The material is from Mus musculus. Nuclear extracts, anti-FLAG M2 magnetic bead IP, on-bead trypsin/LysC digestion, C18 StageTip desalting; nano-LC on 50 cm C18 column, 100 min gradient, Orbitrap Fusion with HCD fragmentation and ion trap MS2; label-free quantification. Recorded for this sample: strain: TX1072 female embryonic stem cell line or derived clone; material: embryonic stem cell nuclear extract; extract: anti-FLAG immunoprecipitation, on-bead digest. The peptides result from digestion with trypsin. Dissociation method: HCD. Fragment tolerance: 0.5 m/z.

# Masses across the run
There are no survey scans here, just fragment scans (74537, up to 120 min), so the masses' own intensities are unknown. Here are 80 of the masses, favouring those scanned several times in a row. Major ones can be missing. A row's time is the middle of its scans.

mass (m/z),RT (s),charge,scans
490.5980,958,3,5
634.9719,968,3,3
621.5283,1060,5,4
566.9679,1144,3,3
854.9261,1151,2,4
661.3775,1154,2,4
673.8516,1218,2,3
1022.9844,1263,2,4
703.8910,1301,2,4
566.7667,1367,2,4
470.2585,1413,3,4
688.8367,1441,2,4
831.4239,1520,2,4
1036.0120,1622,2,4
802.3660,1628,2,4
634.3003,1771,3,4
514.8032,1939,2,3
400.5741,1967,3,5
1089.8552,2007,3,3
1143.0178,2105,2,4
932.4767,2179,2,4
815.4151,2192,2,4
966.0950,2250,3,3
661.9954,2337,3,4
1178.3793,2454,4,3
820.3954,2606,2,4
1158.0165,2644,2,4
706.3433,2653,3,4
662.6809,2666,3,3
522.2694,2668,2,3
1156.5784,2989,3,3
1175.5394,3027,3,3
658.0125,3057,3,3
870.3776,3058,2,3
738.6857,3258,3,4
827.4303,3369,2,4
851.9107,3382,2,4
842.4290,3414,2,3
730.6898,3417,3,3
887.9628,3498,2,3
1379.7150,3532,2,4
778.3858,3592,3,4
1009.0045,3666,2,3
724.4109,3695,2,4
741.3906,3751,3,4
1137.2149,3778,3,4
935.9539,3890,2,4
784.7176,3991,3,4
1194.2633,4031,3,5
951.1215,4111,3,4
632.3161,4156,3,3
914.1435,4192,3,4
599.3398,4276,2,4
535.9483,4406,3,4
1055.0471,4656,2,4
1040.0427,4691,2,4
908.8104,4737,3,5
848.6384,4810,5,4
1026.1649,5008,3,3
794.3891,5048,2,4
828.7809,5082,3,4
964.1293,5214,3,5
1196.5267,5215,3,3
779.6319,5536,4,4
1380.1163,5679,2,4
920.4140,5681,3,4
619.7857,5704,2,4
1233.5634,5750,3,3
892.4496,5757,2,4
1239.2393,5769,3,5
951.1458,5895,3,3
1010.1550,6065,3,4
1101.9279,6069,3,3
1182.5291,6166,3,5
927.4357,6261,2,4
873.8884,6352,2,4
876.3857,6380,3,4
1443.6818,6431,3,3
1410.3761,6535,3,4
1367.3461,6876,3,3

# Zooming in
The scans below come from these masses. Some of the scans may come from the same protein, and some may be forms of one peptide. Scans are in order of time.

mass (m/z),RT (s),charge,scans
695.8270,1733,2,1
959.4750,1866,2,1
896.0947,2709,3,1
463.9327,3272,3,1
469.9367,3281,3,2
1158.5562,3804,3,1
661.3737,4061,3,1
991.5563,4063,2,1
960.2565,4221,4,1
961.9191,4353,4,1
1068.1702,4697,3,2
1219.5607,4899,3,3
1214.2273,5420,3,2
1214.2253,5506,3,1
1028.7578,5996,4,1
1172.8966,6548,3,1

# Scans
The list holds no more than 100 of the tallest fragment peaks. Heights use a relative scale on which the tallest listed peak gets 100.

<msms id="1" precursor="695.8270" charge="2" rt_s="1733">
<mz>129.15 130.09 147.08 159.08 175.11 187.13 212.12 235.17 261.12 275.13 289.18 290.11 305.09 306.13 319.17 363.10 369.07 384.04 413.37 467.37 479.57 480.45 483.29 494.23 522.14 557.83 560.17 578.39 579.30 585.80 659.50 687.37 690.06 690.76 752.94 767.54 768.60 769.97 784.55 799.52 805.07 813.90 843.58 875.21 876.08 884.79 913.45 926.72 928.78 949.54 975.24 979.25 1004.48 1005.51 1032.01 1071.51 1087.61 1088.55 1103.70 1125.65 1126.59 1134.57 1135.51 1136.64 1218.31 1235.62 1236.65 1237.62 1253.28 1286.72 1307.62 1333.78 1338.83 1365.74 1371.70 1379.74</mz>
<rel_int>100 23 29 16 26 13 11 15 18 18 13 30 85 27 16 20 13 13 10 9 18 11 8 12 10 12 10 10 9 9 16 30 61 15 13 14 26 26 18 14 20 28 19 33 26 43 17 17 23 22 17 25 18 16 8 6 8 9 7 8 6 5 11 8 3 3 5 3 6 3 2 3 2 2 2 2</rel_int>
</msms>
Peak labels: none
Suggested sequence: no reliable match

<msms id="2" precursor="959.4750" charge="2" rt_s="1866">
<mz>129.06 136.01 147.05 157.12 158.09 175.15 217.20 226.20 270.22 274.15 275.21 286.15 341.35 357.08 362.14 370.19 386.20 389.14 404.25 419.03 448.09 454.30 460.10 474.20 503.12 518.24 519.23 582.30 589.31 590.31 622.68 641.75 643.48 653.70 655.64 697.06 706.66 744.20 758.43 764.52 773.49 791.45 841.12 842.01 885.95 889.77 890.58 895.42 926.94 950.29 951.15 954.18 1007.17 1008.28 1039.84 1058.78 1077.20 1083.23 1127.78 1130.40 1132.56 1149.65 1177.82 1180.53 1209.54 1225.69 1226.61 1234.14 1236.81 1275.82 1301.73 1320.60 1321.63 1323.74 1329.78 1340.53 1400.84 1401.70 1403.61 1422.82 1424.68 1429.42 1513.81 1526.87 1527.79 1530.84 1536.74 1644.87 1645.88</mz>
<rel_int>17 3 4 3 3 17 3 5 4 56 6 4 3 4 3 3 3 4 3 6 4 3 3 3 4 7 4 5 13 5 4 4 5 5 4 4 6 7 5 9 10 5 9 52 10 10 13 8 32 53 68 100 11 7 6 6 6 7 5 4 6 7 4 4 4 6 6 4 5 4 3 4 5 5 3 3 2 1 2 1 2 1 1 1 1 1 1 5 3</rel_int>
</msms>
Peak labels: {"175.15": "y(1)", "274.15": "y(2)", "389.14": "y(3)", "518.24": "y(4)", "791.45": "y(7)", "1320.60": "y(12)", "286.15": "b(2)", "357.08": "b(3)", "1226.61": "b(11)", "1400.84": "b(13)", "1644.87": "b(15)", "157.12": "y(1)-H2O", "773.49": "y(7)-H2O", "1209.54": "b(11)-NH3", "129.06": "a(1)", "950.29": "parent-H2O²⁺", "1401.70": "b(13) isotope", "1645.88": "b(15) isotope"}
Suggested sequence: REALQGSAWQVSSEDVR (99%)
Source protein: Ribosomal biogenesis protein LAS1L (Las1l, A2BE28)

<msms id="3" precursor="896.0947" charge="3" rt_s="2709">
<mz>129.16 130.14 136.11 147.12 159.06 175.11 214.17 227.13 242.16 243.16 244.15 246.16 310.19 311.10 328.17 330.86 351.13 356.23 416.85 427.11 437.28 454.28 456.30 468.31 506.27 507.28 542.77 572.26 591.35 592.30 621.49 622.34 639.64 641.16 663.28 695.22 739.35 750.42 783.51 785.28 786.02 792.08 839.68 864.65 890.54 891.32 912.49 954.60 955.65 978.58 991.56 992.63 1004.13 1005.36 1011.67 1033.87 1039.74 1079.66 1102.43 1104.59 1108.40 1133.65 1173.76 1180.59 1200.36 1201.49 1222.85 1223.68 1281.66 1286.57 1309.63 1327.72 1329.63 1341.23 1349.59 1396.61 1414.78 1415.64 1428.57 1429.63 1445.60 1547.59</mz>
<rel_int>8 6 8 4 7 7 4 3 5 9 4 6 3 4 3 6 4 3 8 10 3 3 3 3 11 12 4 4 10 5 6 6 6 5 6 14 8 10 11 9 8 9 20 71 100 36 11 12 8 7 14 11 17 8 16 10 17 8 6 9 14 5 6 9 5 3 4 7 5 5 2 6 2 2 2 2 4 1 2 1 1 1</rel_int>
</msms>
Peak labels: {"175.11": "y(1)", "507.28": "y(4)", "750.42": "y(6)", "991.56": "y(8)", "1104.59": "y(9)", "621.49": "y(10)²⁺", "695.22": "y(11)²⁺", "954.60": "y(16)²⁺", "1004.13": "y(17)²⁺", "1039.74": "y(18)²⁺", "1108.40": "y(19)²⁺", "242.16": "b(2)", "1445.60": "b(13)", "792.08": "b(14)²⁺", "454.28": "b(4)-H2O", "591.35": "b(5)-H2O", "663.28": "b(6)-NH3", "1428.57": "b(13)-NH3", "839.68": "b(15)-H2O²⁺", "214.17": "a(2)", "992.63": "y(8) isotope", "1429.63": "b(13)-NH3 isotope"}
Suggested sequence: QLTEHAVEGDCDFHILKQDGQFR (99%)
Source protein: Alpha-2-HS-glycoprotein (Ahsg, P29699)

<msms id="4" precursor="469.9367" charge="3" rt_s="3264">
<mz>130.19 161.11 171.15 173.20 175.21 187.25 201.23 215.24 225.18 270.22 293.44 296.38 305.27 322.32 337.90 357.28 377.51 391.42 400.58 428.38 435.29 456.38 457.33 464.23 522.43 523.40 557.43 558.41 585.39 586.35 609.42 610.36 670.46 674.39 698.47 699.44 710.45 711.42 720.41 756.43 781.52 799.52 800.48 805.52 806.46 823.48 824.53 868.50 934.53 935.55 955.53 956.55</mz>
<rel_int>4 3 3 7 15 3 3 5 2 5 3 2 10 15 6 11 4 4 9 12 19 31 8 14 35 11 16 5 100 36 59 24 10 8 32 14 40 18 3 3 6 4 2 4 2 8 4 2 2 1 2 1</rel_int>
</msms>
Peak labels: {"175.21": "y(1)", "322.32": "y(2)", "435.29": "y(3)", "522.43": "y(4)", "609.42": "y(5)", "710.45": "y(6)", "823.48": "y(7)", "270.22": "b(2)", "357.28": "b(3)", "456.38": "b(4)", "585.39": "b(5)", "293.44": "b(5)²⁺", "698.47": "b(6)", "799.52": "b(7)", "400.58": "b(7)²⁺", "805.52": "y(7)-H2O", "781.52": "b(7)-H2O", "391.42": "b(7)-H2O²⁺", "428.38": "a(4)", "557.43": "a(5)", "670.46": "a(6)", "305.27": "y(2)-NH3 or y(5)²⁺", "464.23": "parent-H2O³⁺", "457.33": "b(4) isotope", "523.40": "y(4) isotope", "586.35": "b(5) isotope", "610.36": "y(5) isotope", "699.44": "b(6) isotope", "711.42": "y(6) isotope", "800.48": "b(7) isotope", "824.53": "y(7) isotope"}
Suggested sequence: RLSVELTSSLFR (99%)
Source protein: Catenin beta-1 (Ctnnb1, Q02248)

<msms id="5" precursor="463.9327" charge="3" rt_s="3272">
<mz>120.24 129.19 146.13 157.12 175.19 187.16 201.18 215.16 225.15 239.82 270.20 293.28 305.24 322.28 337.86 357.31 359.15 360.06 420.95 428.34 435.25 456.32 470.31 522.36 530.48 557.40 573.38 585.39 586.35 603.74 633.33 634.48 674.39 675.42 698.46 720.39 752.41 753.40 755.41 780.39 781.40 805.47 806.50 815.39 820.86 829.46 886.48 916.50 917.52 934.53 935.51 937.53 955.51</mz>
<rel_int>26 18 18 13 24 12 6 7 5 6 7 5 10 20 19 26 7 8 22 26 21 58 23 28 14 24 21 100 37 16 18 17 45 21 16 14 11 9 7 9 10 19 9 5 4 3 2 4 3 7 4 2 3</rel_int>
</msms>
Against scan 4, this peptide measures about 18.01 Da lighter. Recurring here: that scan's b(3), b(4), b(5), b(5)²⁺, b(6), y(1), y(2) and y(4). Shifted by that mass: scan 4's y(7) to 805.47.
Peak labels: {"175.19": "y(1)", "322.28": "y(2)", "522.36": "y(4)", "805.47": "y(7)", "934.53": "y(8)", "270.20": "b(2)", "357.31": "b(3)", "456.32": "b(4)", "585.39": "b(5)", "293.28": "b(5)²⁺", "698.46": "b(6)", "955.51": "b(9)", "157.12": "y(1)-H2O", "305.24": "y(2)-NH3", "573.38": "y(5)-H2O", "337.86": "y(6)-H2O²⁺", "916.50": "y(8)-H2O", "937.53": "b(9)-H2O", "129.19": "a(1)", "428.34": "a(4)", "557.40": "a(5)", "120.24": "imm(F)", "586.35": "b(5) isotope", "806.50": "y(7) isotope", "935.51": "y(8) isotope"}
Suggested sequence: RLSVELTS[Dehydrated]SLFR (60%); RLSVELT[Dehydrated]SSLFR (20%); RLSVELTSS[Dehydrated]LFR (15%)
Source protein: Catenin beta-1 (Ctnnb1, Q02248)

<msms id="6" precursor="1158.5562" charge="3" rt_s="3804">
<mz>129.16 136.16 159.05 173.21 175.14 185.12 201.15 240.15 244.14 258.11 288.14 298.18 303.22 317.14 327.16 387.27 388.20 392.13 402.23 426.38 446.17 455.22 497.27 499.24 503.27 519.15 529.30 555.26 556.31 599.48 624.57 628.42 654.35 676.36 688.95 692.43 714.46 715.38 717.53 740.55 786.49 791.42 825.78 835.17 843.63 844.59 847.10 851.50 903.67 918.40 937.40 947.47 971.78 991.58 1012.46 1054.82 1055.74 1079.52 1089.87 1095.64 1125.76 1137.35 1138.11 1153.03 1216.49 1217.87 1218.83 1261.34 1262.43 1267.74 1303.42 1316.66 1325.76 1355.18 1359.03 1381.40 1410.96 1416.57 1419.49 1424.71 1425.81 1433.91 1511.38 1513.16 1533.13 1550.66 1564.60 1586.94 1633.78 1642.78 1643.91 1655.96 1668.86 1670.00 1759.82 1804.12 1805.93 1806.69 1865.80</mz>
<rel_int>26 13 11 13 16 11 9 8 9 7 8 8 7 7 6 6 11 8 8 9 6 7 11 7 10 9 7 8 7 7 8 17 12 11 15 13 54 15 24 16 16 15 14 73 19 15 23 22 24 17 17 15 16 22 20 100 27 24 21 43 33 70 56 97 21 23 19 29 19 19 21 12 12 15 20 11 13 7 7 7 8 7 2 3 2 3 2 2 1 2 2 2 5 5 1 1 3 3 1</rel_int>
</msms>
Peak labels: {"175.14": "y(1)", "303.22": "y(2)", "402.23": "y(3)", "714.46": "y(6)", "851.50": "y(7)", "426.38": "y(7)²⁺", "497.27": "y(9)²⁺", "628.42": "y(11)²⁺", "786.49": "y(14)²⁺", "1668.86": "y(15)", "835.17": "y(15)²⁺", "1125.76": "y(30)³⁺", "327.16": "b(3)", "692.43": "b(6)", "918.40": "b(8)", "624.57": "b(11)²⁺", "688.95": "b(12)²⁺", "1433.91": "b(13)", "717.53": "b(13)²⁺", "1564.60": "b(14)", "847.10": "b(15)²⁺", "1805.93": "b(16)", "903.67": "b(16)²⁺", "499.24": "y(4)-NH3", "1416.57": "b(13)-NH3", "1267.74": "b(23)-H2O²⁺", "991.58": "a(9)", "715.38": "y(6) isotope", "1670.00": "y(15) isotope"}
Suggested sequence: VRAAM[Oxidation]FPETLDEGMQIPSTQFDAAHPTNVQR (95%)
Source protein: Catenin beta-1 (Ctnnb1, Q02248)

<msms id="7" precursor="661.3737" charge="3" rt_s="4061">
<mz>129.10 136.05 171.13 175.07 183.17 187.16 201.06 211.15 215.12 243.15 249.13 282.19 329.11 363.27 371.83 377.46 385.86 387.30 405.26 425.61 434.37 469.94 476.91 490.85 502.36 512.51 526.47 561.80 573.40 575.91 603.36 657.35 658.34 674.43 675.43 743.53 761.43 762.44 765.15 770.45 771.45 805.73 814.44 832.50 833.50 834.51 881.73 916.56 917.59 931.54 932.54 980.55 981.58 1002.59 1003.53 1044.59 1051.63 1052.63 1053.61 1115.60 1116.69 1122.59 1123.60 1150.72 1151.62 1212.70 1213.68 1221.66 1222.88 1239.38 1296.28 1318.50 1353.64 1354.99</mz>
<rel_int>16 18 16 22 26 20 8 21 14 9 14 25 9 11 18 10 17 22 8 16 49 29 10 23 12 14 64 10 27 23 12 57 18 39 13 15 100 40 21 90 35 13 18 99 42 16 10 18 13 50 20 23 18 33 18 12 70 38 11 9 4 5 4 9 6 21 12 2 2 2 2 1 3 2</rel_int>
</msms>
Peak labels: {"175.07": "y(1)", "387.30": "y(3)", "502.36": "y(4)", "573.40": "y(5)", "674.43": "y(6)", "761.43": "y(7)", "832.50": "y(8)", "931.54": "y(9)", "1002.59": "y(10)", "1115.60": "y(11)", "1212.70": "y(12)", "657.35": "b(6)", "770.45": "b(7)", "385.86": "b(7)²⁺", "434.37": "b(8)²⁺", "980.55": "b(9)", "490.85": "b(9)²⁺", "1051.63": "b(10)", "526.47": "b(10)²⁺", "1150.72": "b(11)", "575.91": "b(11)²⁺", "1221.66": "b(12)", "743.53": "y(7)-H2O", "814.44": "y(8)-H2O", "658.34": "b(6) isotope", "675.43": "y(6) isotope", "762.44": "y(7) isotope", "771.45": "b(7) isotope", "833.50": "y(8) isotope", "932.54": "y(9) isotope", "981.58": "b(9) isotope", "1003.53": "y(10) isotope", "1052.63": "b(10) isotope", "1116.69": "y(11) isotope", "1151.62": "b(11) isotope", "1213.68": "y(12) isotope"}
Suggested sequence: SRLGNELPLAVASTADLVR (98%)
Source protein: Ribosomal biogenesis protein LAS1L (Las1l, A2BE28)

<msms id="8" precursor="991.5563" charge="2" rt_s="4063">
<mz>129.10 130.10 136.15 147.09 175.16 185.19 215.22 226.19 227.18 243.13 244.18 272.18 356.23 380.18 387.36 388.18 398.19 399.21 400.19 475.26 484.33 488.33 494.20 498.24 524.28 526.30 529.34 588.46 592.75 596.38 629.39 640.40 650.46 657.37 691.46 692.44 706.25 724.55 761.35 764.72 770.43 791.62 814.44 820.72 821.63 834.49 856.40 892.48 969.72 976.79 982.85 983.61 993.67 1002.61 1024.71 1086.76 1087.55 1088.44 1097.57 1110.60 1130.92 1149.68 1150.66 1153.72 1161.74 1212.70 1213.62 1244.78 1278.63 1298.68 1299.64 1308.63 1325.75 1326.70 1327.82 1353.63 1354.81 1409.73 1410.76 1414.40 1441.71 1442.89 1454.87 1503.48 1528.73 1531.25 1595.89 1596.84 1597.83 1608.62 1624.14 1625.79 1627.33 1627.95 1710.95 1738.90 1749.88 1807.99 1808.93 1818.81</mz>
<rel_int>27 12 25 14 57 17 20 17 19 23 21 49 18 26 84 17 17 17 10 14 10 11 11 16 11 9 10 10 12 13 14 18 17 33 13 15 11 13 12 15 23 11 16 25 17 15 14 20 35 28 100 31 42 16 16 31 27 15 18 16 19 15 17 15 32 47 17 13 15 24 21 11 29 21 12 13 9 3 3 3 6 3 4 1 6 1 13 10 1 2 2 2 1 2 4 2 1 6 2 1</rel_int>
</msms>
Same neutral mass as scan 7, in a different charge state and at about the same time. The peaks in common include that scan's b(7), b(10)²⁺, b(11), y(1), y(3), y(7), y(10) and y(12).
Peak labels: {"175.16": "y(1)", "387.36": "y(3)", "761.35": "y(7)", "1002.61": "y(10)", "1212.70": "y(12)", "1325.75": "y(13)", "1454.87": "y(14)", "1625.79": "y(16)", "244.18": "b(2)", "657.37": "b(6)", "770.43": "b(7)", "526.30": "b(10)²⁺", "1150.66": "b(11)", "1308.63": "b(13)", "1409.73": "b(14)", "1595.89": "b(16)", "1807.99": "b(18)", "484.33": "y(4)-H2O", "814.44": "y(8)-H2O", "226.19": "b(2)-H2O", "227.18": "b(2)-NH3", "640.40": "b(6)-NH3", "629.39": "a(6)", "982.85": "parent-H2O²⁺", "388.18": "y(3) isotope", "1213.62": "y(12) isotope", "1326.70": "y(13) isotope", "1410.76": "b(14) isotope", "1596.84": "b(16) isotope", "1808.93": "b(18) isotope"}
Suggested sequence: SRLGNELPLAVASTADLVR (99%)
Source protein: Ribosomal biogenesis protein LAS1L (Las1l, A2BE28)

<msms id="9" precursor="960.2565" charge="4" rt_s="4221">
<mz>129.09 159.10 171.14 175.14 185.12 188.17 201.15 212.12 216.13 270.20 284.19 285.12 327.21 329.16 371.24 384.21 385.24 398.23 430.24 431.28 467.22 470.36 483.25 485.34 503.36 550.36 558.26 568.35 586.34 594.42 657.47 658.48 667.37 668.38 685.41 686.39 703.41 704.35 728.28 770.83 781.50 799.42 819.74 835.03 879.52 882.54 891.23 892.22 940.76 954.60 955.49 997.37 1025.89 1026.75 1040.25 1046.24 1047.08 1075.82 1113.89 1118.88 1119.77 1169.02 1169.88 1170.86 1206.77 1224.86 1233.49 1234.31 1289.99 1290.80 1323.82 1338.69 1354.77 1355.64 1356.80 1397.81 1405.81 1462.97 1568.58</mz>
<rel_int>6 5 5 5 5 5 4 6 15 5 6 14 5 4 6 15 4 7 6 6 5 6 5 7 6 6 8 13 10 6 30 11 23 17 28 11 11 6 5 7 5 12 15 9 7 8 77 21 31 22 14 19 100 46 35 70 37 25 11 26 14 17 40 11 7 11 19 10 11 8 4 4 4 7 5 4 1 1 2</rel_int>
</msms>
Peak labels: {"431.28": "y(3)", "657.47": "y(5)", "329.16": "y(5)²⁺", "891.23": "y(17)²⁺", "940.76": "y(18)²⁺", "997.37": "y(19)²⁺", "1025.89": "y(20)²⁺", "1118.88": "y(22)²⁺", "1169.02": "y(23)²⁺", "1233.49": "y(24)²⁺", "1289.99": "y(25)²⁺", "1046.24": "y(30)³⁺", "216.13": "b(2)", "503.36": "b(5)", "703.41": "b(7)", "129.09": "y(1)-H2O", "384.21": "b(4)-H2O", "485.34": "b(5)-H2O", "586.34": "b(6)-H2O", "685.41": "b(7)-H2O", "1355.64": "b(13)-H2O", "188.17": "a(2)", "285.12": "b(3)-H2O or y(2)-H2O", "658.48": "y(5) isotope", "686.39": "b(7)-H2O isotope", "704.35": "b(7) isotope", "1356.80": "b(13)-H2O isotope"}
Suggested sequence: NTSVTTVPNMSQLQTSVGIVPTQAIATGPTADPEKRK (90%)
Source protein: Histone lysine acetyltransferase CREBBP (Crebbp, P45481)

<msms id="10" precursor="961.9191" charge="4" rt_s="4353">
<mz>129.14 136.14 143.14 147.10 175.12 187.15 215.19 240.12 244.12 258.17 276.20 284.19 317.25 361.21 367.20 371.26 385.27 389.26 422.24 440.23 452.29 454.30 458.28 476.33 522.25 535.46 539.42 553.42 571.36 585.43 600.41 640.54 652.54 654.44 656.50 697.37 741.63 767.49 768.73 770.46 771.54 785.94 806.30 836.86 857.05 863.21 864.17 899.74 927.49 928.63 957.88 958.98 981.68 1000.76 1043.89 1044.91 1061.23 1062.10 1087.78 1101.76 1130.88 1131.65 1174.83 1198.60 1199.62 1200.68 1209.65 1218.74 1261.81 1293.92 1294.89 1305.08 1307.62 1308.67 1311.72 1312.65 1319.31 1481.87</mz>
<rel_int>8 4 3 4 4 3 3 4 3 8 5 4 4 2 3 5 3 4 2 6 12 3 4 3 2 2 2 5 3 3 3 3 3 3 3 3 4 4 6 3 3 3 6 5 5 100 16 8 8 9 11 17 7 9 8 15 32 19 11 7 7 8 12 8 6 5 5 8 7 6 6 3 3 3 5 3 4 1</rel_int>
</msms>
Peak labels: none
Suggested sequence: unassigned

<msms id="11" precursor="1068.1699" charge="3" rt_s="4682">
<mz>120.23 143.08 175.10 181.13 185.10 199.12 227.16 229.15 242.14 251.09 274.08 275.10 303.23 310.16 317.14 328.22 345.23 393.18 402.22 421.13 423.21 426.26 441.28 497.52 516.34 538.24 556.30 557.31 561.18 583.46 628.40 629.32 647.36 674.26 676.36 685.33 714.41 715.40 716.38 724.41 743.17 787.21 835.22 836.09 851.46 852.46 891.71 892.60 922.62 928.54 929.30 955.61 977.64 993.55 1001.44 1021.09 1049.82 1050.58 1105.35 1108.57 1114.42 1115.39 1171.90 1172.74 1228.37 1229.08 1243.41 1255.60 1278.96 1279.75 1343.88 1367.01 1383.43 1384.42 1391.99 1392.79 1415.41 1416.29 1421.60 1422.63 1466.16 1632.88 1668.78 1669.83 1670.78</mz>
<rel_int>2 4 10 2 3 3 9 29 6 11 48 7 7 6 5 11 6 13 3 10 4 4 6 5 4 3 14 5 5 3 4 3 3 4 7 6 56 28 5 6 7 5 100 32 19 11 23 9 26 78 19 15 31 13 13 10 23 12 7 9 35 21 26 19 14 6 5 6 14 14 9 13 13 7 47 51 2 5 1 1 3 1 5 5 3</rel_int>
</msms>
Relative to scan 6, this peptide measures about 271.16 Da lighter. The peaks in common include that scan's y(3), y(6), y(7), y(7)²⁺, y(9)²⁺, y(11)²⁺, y(15) and y(15)²⁺. Moved by the same mass: scan 6's b(6) to 421.13 (b(4) here), b(8) to 647.36 (b(6) here).
Peak labels: {"175.10": "y(1)", "303.23": "y(2)", "402.22": "y(3)", "516.34": "y(4)", "714.41": "y(6)", "851.46": "y(7)", "426.26": "y(7)²⁺", "922.62": "y(8)", "993.55": "y(9)", "497.52": "y(9)²⁺", "1108.57": "y(10)", "1255.60": "y(11)", "628.40": "y(11)²⁺", "1668.78": "y(15)", "835.22": "y(15)²⁺", "891.71": "y(16)²⁺", "955.61": "y(17)²⁺", "1049.82": "y(19)²⁺", "1114.42": "y(20)²⁺", "1171.90": "y(21)²⁺", "1228.37": "y(22)²⁺", "1278.96": "y(23)²⁺", "1391.99": "y(25)²⁺", "928.54": "y(25)³⁺", "143.08": "b(2)", "274.08": "b(3)", "421.13": "b(4)", "647.36": "b(6)", "1421.60": "b(13)", "393.18": "a(4)", "1021.09": "y(18)²⁺ or y(27)³⁺", "120.23": "imm(F)", "715.40": "y(6) isotope", "852.46": "y(7) isotope", "1669.83": "y(15) isotope"}
Suggested sequence: AAMFPETLDEGMQIPSTQFDAAHPTNVQR (99%)
Source protein: Catenin beta-1 (Ctnnb1, Q02248)

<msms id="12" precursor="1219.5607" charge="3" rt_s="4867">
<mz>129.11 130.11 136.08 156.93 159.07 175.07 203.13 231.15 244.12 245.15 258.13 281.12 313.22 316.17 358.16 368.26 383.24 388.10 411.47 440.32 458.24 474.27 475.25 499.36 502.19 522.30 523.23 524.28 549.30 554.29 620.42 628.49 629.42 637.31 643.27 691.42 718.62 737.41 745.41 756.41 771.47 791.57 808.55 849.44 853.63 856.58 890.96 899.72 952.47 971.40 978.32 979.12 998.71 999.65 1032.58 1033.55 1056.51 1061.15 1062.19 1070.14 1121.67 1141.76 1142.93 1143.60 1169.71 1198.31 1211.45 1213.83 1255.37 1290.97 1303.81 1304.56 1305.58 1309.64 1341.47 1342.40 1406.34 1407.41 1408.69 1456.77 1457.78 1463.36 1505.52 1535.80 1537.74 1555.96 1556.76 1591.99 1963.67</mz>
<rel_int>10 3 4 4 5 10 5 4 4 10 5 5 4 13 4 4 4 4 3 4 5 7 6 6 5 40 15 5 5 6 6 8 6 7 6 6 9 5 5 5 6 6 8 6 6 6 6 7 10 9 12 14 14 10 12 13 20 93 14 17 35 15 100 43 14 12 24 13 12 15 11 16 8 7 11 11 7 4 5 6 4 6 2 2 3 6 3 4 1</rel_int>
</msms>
Peak labels: {"175.07": "y(1)", "522.30": "y(4)", "637.31": "y(5)", "998.71": "y(18)²⁺", "1056.51": "y(19)²⁺", "1141.76": "y(21)²⁺", "1198.31": "y(22)²⁺", "1255.37": "y(23)²⁺", "1290.97": "y(24)²⁺", "1341.47": "y(25)²⁺", "1406.34": "y(26)²⁺", "1463.36": "y(27)²⁺", "1591.99": "y(29)²⁺", "1142.93": "y(31)³⁺", "231.15": "b(2)", "203.13": "a(2)", "1213.83": "parent-H2O³⁺", "136.08": "imm(Y)", "159.07": "imm(W)", "523.23": "y(4) isotope"}
Suggested sequence: TEPM[Oxidation]AWNETADLGLDIGAQGEALGYRQ[Deamidated]DDPSYR (55%); TEPM[Oxidation]AWNETADLGLDIGAQ[Deamidated]GEALGYRQDDPSYR (30%)
Source protein: Catenin beta-1 (Ctnnb1, Q02248)

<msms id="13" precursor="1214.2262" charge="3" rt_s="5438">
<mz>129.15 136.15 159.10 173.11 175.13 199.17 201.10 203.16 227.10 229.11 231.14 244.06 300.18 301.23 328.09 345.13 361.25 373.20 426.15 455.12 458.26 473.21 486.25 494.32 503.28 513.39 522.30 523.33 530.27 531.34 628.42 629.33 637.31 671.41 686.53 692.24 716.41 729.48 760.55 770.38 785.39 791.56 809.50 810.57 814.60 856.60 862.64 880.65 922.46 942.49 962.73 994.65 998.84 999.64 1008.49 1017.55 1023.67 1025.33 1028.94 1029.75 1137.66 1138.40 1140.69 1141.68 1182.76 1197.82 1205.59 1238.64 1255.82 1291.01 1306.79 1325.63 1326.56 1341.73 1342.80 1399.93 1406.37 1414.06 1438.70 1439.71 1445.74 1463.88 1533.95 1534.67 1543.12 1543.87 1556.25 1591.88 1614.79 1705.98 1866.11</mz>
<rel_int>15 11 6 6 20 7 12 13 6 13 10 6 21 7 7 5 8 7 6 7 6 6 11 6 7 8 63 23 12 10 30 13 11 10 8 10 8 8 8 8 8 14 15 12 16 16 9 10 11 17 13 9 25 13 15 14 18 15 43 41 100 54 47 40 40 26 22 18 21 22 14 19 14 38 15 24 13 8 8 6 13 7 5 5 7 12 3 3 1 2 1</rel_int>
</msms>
Peak labels: {"175.13": "y(1)", "522.30": "y(4)", "637.31": "y(5)", "785.39": "y(13)²⁺", "942.49": "y(17)²⁺", "1255.82": "y(23)²⁺", "1291.01": "y(24)²⁺", "1341.73": "y(25)²⁺", "1406.37": "y(26)²⁺", "1556.25": "y(28)²⁺", "1591.88": "y(29)²⁺", "1137.66": "y(31)³⁺", "231.14": "b(2)", "328.09": "b(3)", "530.27": "b(5)", "716.41": "b(6)", "1238.64": "y(10)-H2O", "203.16": "a(2)", "300.18": "a(3)", "998.84": "y(18)²⁺ or b(19)-H2O²⁺", "136.15": "imm(Y)", "159.10": "imm(W)", "523.33": "y(4) isotope"}
Suggested sequence: TEPMAWNETADLGLDIGAQ[Deamidated]GEALGYRQDDPSYR (45%); TEPMAWNETADLGLDIGAQGEALGYRQ[Deamidated]DDPSYR (30%)
Source protein: Catenin beta-1 (Ctnnb1, Q02248), if the peptide is right

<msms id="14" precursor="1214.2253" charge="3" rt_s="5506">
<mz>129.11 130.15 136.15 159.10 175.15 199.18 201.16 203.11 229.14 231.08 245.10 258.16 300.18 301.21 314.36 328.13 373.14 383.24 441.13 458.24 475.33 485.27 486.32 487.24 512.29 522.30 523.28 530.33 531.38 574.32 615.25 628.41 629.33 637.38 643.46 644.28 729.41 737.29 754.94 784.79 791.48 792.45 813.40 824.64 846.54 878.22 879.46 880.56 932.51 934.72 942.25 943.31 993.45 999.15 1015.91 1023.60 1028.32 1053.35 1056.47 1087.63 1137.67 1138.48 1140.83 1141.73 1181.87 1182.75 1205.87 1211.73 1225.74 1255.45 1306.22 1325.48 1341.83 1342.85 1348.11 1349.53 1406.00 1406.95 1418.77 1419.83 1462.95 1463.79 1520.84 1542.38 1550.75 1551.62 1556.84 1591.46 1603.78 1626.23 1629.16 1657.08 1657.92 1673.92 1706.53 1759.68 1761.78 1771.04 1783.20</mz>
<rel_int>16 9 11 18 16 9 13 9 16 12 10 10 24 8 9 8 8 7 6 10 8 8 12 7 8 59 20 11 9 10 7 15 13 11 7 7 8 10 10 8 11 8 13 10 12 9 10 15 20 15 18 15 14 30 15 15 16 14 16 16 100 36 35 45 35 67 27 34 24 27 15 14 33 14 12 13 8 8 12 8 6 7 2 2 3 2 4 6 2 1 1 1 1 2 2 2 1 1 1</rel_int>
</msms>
Peak labels: {"175.15": "y(1)", "522.30": "y(4)", "637.38": "y(5)", "880.56": "y(7)", "999.15": "y(18)²⁺", "1056.47": "y(19)²⁺", "1141.73": "y(21)²⁺", "1255.45": "y(23)²⁺", "1341.83": "y(25)²⁺", "1406.00": "y(26)²⁺", "1137.67": "y(31)³⁺", "231.08": "b(2)", "328.13": "b(3)", "530.33": "b(5)", "879.46": "b(16)²⁺", "441.13": "b(4)-H2O", "512.29": "b(5)-H2O", "813.40": "b(7)-NH3", "934.72": "b(18)-H2O²⁺", "203.11": "a(2)", "300.18": "a(3)", "942.25": "y(17)²⁺ or b(8)-NH3", "136.15": "imm(Y)", "159.10": "imm(W)", "523.28": "y(4) isotope"}
Suggested sequence: TEPMAWNETADLGLDIGAQ[Deamidated]GEALGYRQDDPSYR (60%); TEPMAWNETADLGLDIGAQGEALGYRQ[Deamidated]DDPSYR (30%)
Source protein: Catenin beta-1 (Ctnnb1, Q02248)

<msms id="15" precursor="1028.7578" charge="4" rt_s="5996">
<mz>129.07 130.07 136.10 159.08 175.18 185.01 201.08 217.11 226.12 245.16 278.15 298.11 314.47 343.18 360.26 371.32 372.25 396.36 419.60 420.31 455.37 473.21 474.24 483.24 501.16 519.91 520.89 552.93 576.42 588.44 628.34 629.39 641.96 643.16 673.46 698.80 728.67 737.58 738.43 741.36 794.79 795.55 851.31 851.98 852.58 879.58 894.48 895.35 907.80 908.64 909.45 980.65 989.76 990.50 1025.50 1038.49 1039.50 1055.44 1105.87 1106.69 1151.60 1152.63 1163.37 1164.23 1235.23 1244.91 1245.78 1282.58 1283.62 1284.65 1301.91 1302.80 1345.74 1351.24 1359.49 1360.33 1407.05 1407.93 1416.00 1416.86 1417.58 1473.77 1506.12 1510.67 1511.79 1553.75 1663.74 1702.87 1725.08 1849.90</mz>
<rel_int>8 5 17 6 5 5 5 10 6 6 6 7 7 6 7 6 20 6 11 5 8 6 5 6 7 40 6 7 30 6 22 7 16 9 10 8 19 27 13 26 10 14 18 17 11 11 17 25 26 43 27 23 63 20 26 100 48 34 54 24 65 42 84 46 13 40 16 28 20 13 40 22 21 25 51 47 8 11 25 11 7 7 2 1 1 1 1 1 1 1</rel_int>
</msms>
Peak labels: {"372.25": "y(3)", "501.16": "y(4)", "1345.74": "y(11)", "673.46": "y(11)²⁺", "1473.77": "y(12)", "989.76": "y(16)²⁺", "1055.44": "y(17)²⁺", "1105.87": "y(18)²⁺", "1163.37": "y(19)²⁺", "1244.91": "y(20)²⁺", "1301.91": "y(21)²⁺", "1359.49": "y(22)²⁺", "1416.00": "y(23)²⁺", "1025.50": "y(25)³⁺", "396.36": "b(4)", "741.36": "b(7)", "371.32": "b(7)²⁺", "455.37": "b(9)²⁺", "1038.49": "b(10)", "519.91": "b(10)²⁺", "1151.60": "b(11)", "576.42": "b(11)²⁺", "1282.58": "b(12)", "641.96": "b(12)²⁺", "1510.67": "b(14)", "894.48": "b(16)²⁺", "129.07": "y(1)-H2O", "483.24": "y(4)-H2O", "737.58": "y(12)²⁺ or y(18)³⁺", "136.10": "imm(Y)", "1039.50": "b(10) isotope", "1152.63": "b(11) isotope", "1283.62": "b(12) isotope", "1511.79": "b(14) isotope"}
Suggested sequence: LPGQTEDPAELMLDNYDTMYLLDQPVIEHRLEPQK (98%)
Source protein: Ribosomal biogenesis protein LAS1L (Las1l, A2BE28)

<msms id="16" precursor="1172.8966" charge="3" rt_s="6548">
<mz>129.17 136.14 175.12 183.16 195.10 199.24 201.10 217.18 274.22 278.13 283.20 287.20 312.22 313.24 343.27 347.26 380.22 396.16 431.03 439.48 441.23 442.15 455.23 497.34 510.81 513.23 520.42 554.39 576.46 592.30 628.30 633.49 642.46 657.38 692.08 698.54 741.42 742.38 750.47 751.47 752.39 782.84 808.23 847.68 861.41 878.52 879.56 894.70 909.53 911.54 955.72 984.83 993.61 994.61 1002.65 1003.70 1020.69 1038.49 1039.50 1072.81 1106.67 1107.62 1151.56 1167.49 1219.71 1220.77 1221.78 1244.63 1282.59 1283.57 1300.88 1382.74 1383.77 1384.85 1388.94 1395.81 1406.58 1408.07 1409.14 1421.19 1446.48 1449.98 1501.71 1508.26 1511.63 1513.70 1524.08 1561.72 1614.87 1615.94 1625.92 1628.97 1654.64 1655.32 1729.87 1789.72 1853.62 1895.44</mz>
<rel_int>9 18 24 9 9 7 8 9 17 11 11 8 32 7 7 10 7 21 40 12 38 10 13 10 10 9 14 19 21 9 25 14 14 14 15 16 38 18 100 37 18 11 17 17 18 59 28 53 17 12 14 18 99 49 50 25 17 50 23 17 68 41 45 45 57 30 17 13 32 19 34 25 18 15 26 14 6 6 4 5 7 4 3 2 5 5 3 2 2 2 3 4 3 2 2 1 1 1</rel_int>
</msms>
Compared with scan 15, this peptide measures about 595.33 Da lighter. Shared peaks include scan 15's b(4), b(7), b(9)²⁺, b(10), b(11), b(11)²⁺, b(12) and b(16)²⁺. Moved by the same mass, divided by the ion's charge: that scan's y(11) to 750.47 (y(6) here), y(12) to 878.52 (y(7) here), y(16)²⁺ to 692.08 (y(11)²⁺ here), y(18)²⁺ to 808.23 (y(13)²⁺ here).
Peak labels: {"175.12": "y(1)", "312.22": "y(2)", "441.23": "y(3)", "554.39": "y(4)", "750.47": "y(6)", "878.52": "y(7)", "993.61": "y(8)", "1106.67": "y(9)", "1219.71": "y(10)", "1382.74": "y(11)", "692.08": "y(11)²⁺", "1513.70": "y(12)", "1614.87": "y(13)", "808.23": "y(13)²⁺", "1729.87": "y(14)", "1388.94": "y(23)²⁺", "1446.48": "y(24)²⁺", "1561.72": "y(26)²⁺", "396.16": "b(4)", "497.34": "b(5)", "741.42": "b(7)", "909.53": "b(9)", "455.23": "b(9)²⁺", "1038.49": "b(10)", "1151.56": "b(11)", "576.46": "b(11)²⁺", "1282.59": "b(12)", "1395.81": "b(13)", "698.54": "b(13)²⁺", "894.70": "b(16)²⁺", "1002.65": "b(18)²⁺", "861.41": "y(7)-NH3", "1501.71": "y(25)-H2O²⁺", "183.16": "a(2)", "136.14": "imm(Y)", "442.15": "y(3) isotope", "742.38": "b(7) isotope", "751.47": "y(6) isotope", "879.56": "y(7) isotope", "994.61": "y(8) isotope", "1039.50": "b(10) isotope", "1107.62": "y(9) isotope", "1220.77": "y(10) isotope", "1283.57": "b(12) isotope", "1383.77": "y(11) isotope"}
Suggested sequence: LPGQTEDPAELMLDNYDTMYLLDQPVIEHR (99%)
Source protein: Ribosomal biogenesis protein LAS1L (Las1l, A2BE28)

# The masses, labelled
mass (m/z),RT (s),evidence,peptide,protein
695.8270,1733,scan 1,not assigned,-
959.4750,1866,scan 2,REALQGSAWQVSSEDVR,Las1l
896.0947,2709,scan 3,QLTEHAVEGDCDFHILKQDGQFR,Ahsg
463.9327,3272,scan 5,RLSVELTS[Dehydrated]SLFR (site uncertain),Ctnnb1
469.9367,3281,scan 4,RLSVELTSSLFR,Ctnnb1
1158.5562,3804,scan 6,VRAAM[Oxidation]FPETLDEGMQIPSTQFDAAHPTNVQR,Ctnnb1
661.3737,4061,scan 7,SRLGNELPLAVASTADLVR,Las1l
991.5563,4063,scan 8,SRLGNELPLAVASTADLVR,Las1l
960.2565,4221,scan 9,NTSVTTVPNMSQLQTSVGIVPTQAIATGPTADPEKRK,Crebbp
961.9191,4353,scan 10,not assigned,-
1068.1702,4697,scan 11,AAMFPETLDEGMQIPSTQFDAAHPTNVQR,Ctnnb1
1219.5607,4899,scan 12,TEPM[Oxidation]AWNETADLGLDIGAQGEALGYRQ[Deamidated]DDPSYR (site uncertain),Ctnnb1
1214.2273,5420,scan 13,TEPMAWNETADLGLDIGAQ[Deamidated]GEALGYRQDDPSYR (only a guess),"Ctnnb1, if the peptide is right"
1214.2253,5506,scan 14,TEPMAWNETADLGLDIGAQ[Deamidated]GEALGYRQDDPSYR (site uncertain),Ctnnb1
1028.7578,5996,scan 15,LPGQTEDPAELMLDNYDTMYLLDQPVIEHRLEPQK,Las1l
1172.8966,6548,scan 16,LPGQTEDPAELMLDNYDTMYLLDQPVIEHR,Las1l

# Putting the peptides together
- Scans 2, 7, 8, 15 and 16: 4 peptides of Ribosomal biogenesis protein LAS1L (Las1l, A2BE28). These scans cover residues 63-81, 671-687 and 696-730 of its 776 residues.
- Scans 4, 5, 6, 11, 12 and 14: 4 peptides of Catenin beta-1 (Ctnnb1, Q02248). These scans cover residues 94-124 and 673-717 of its 781 residues. Scan 13 may belong here too.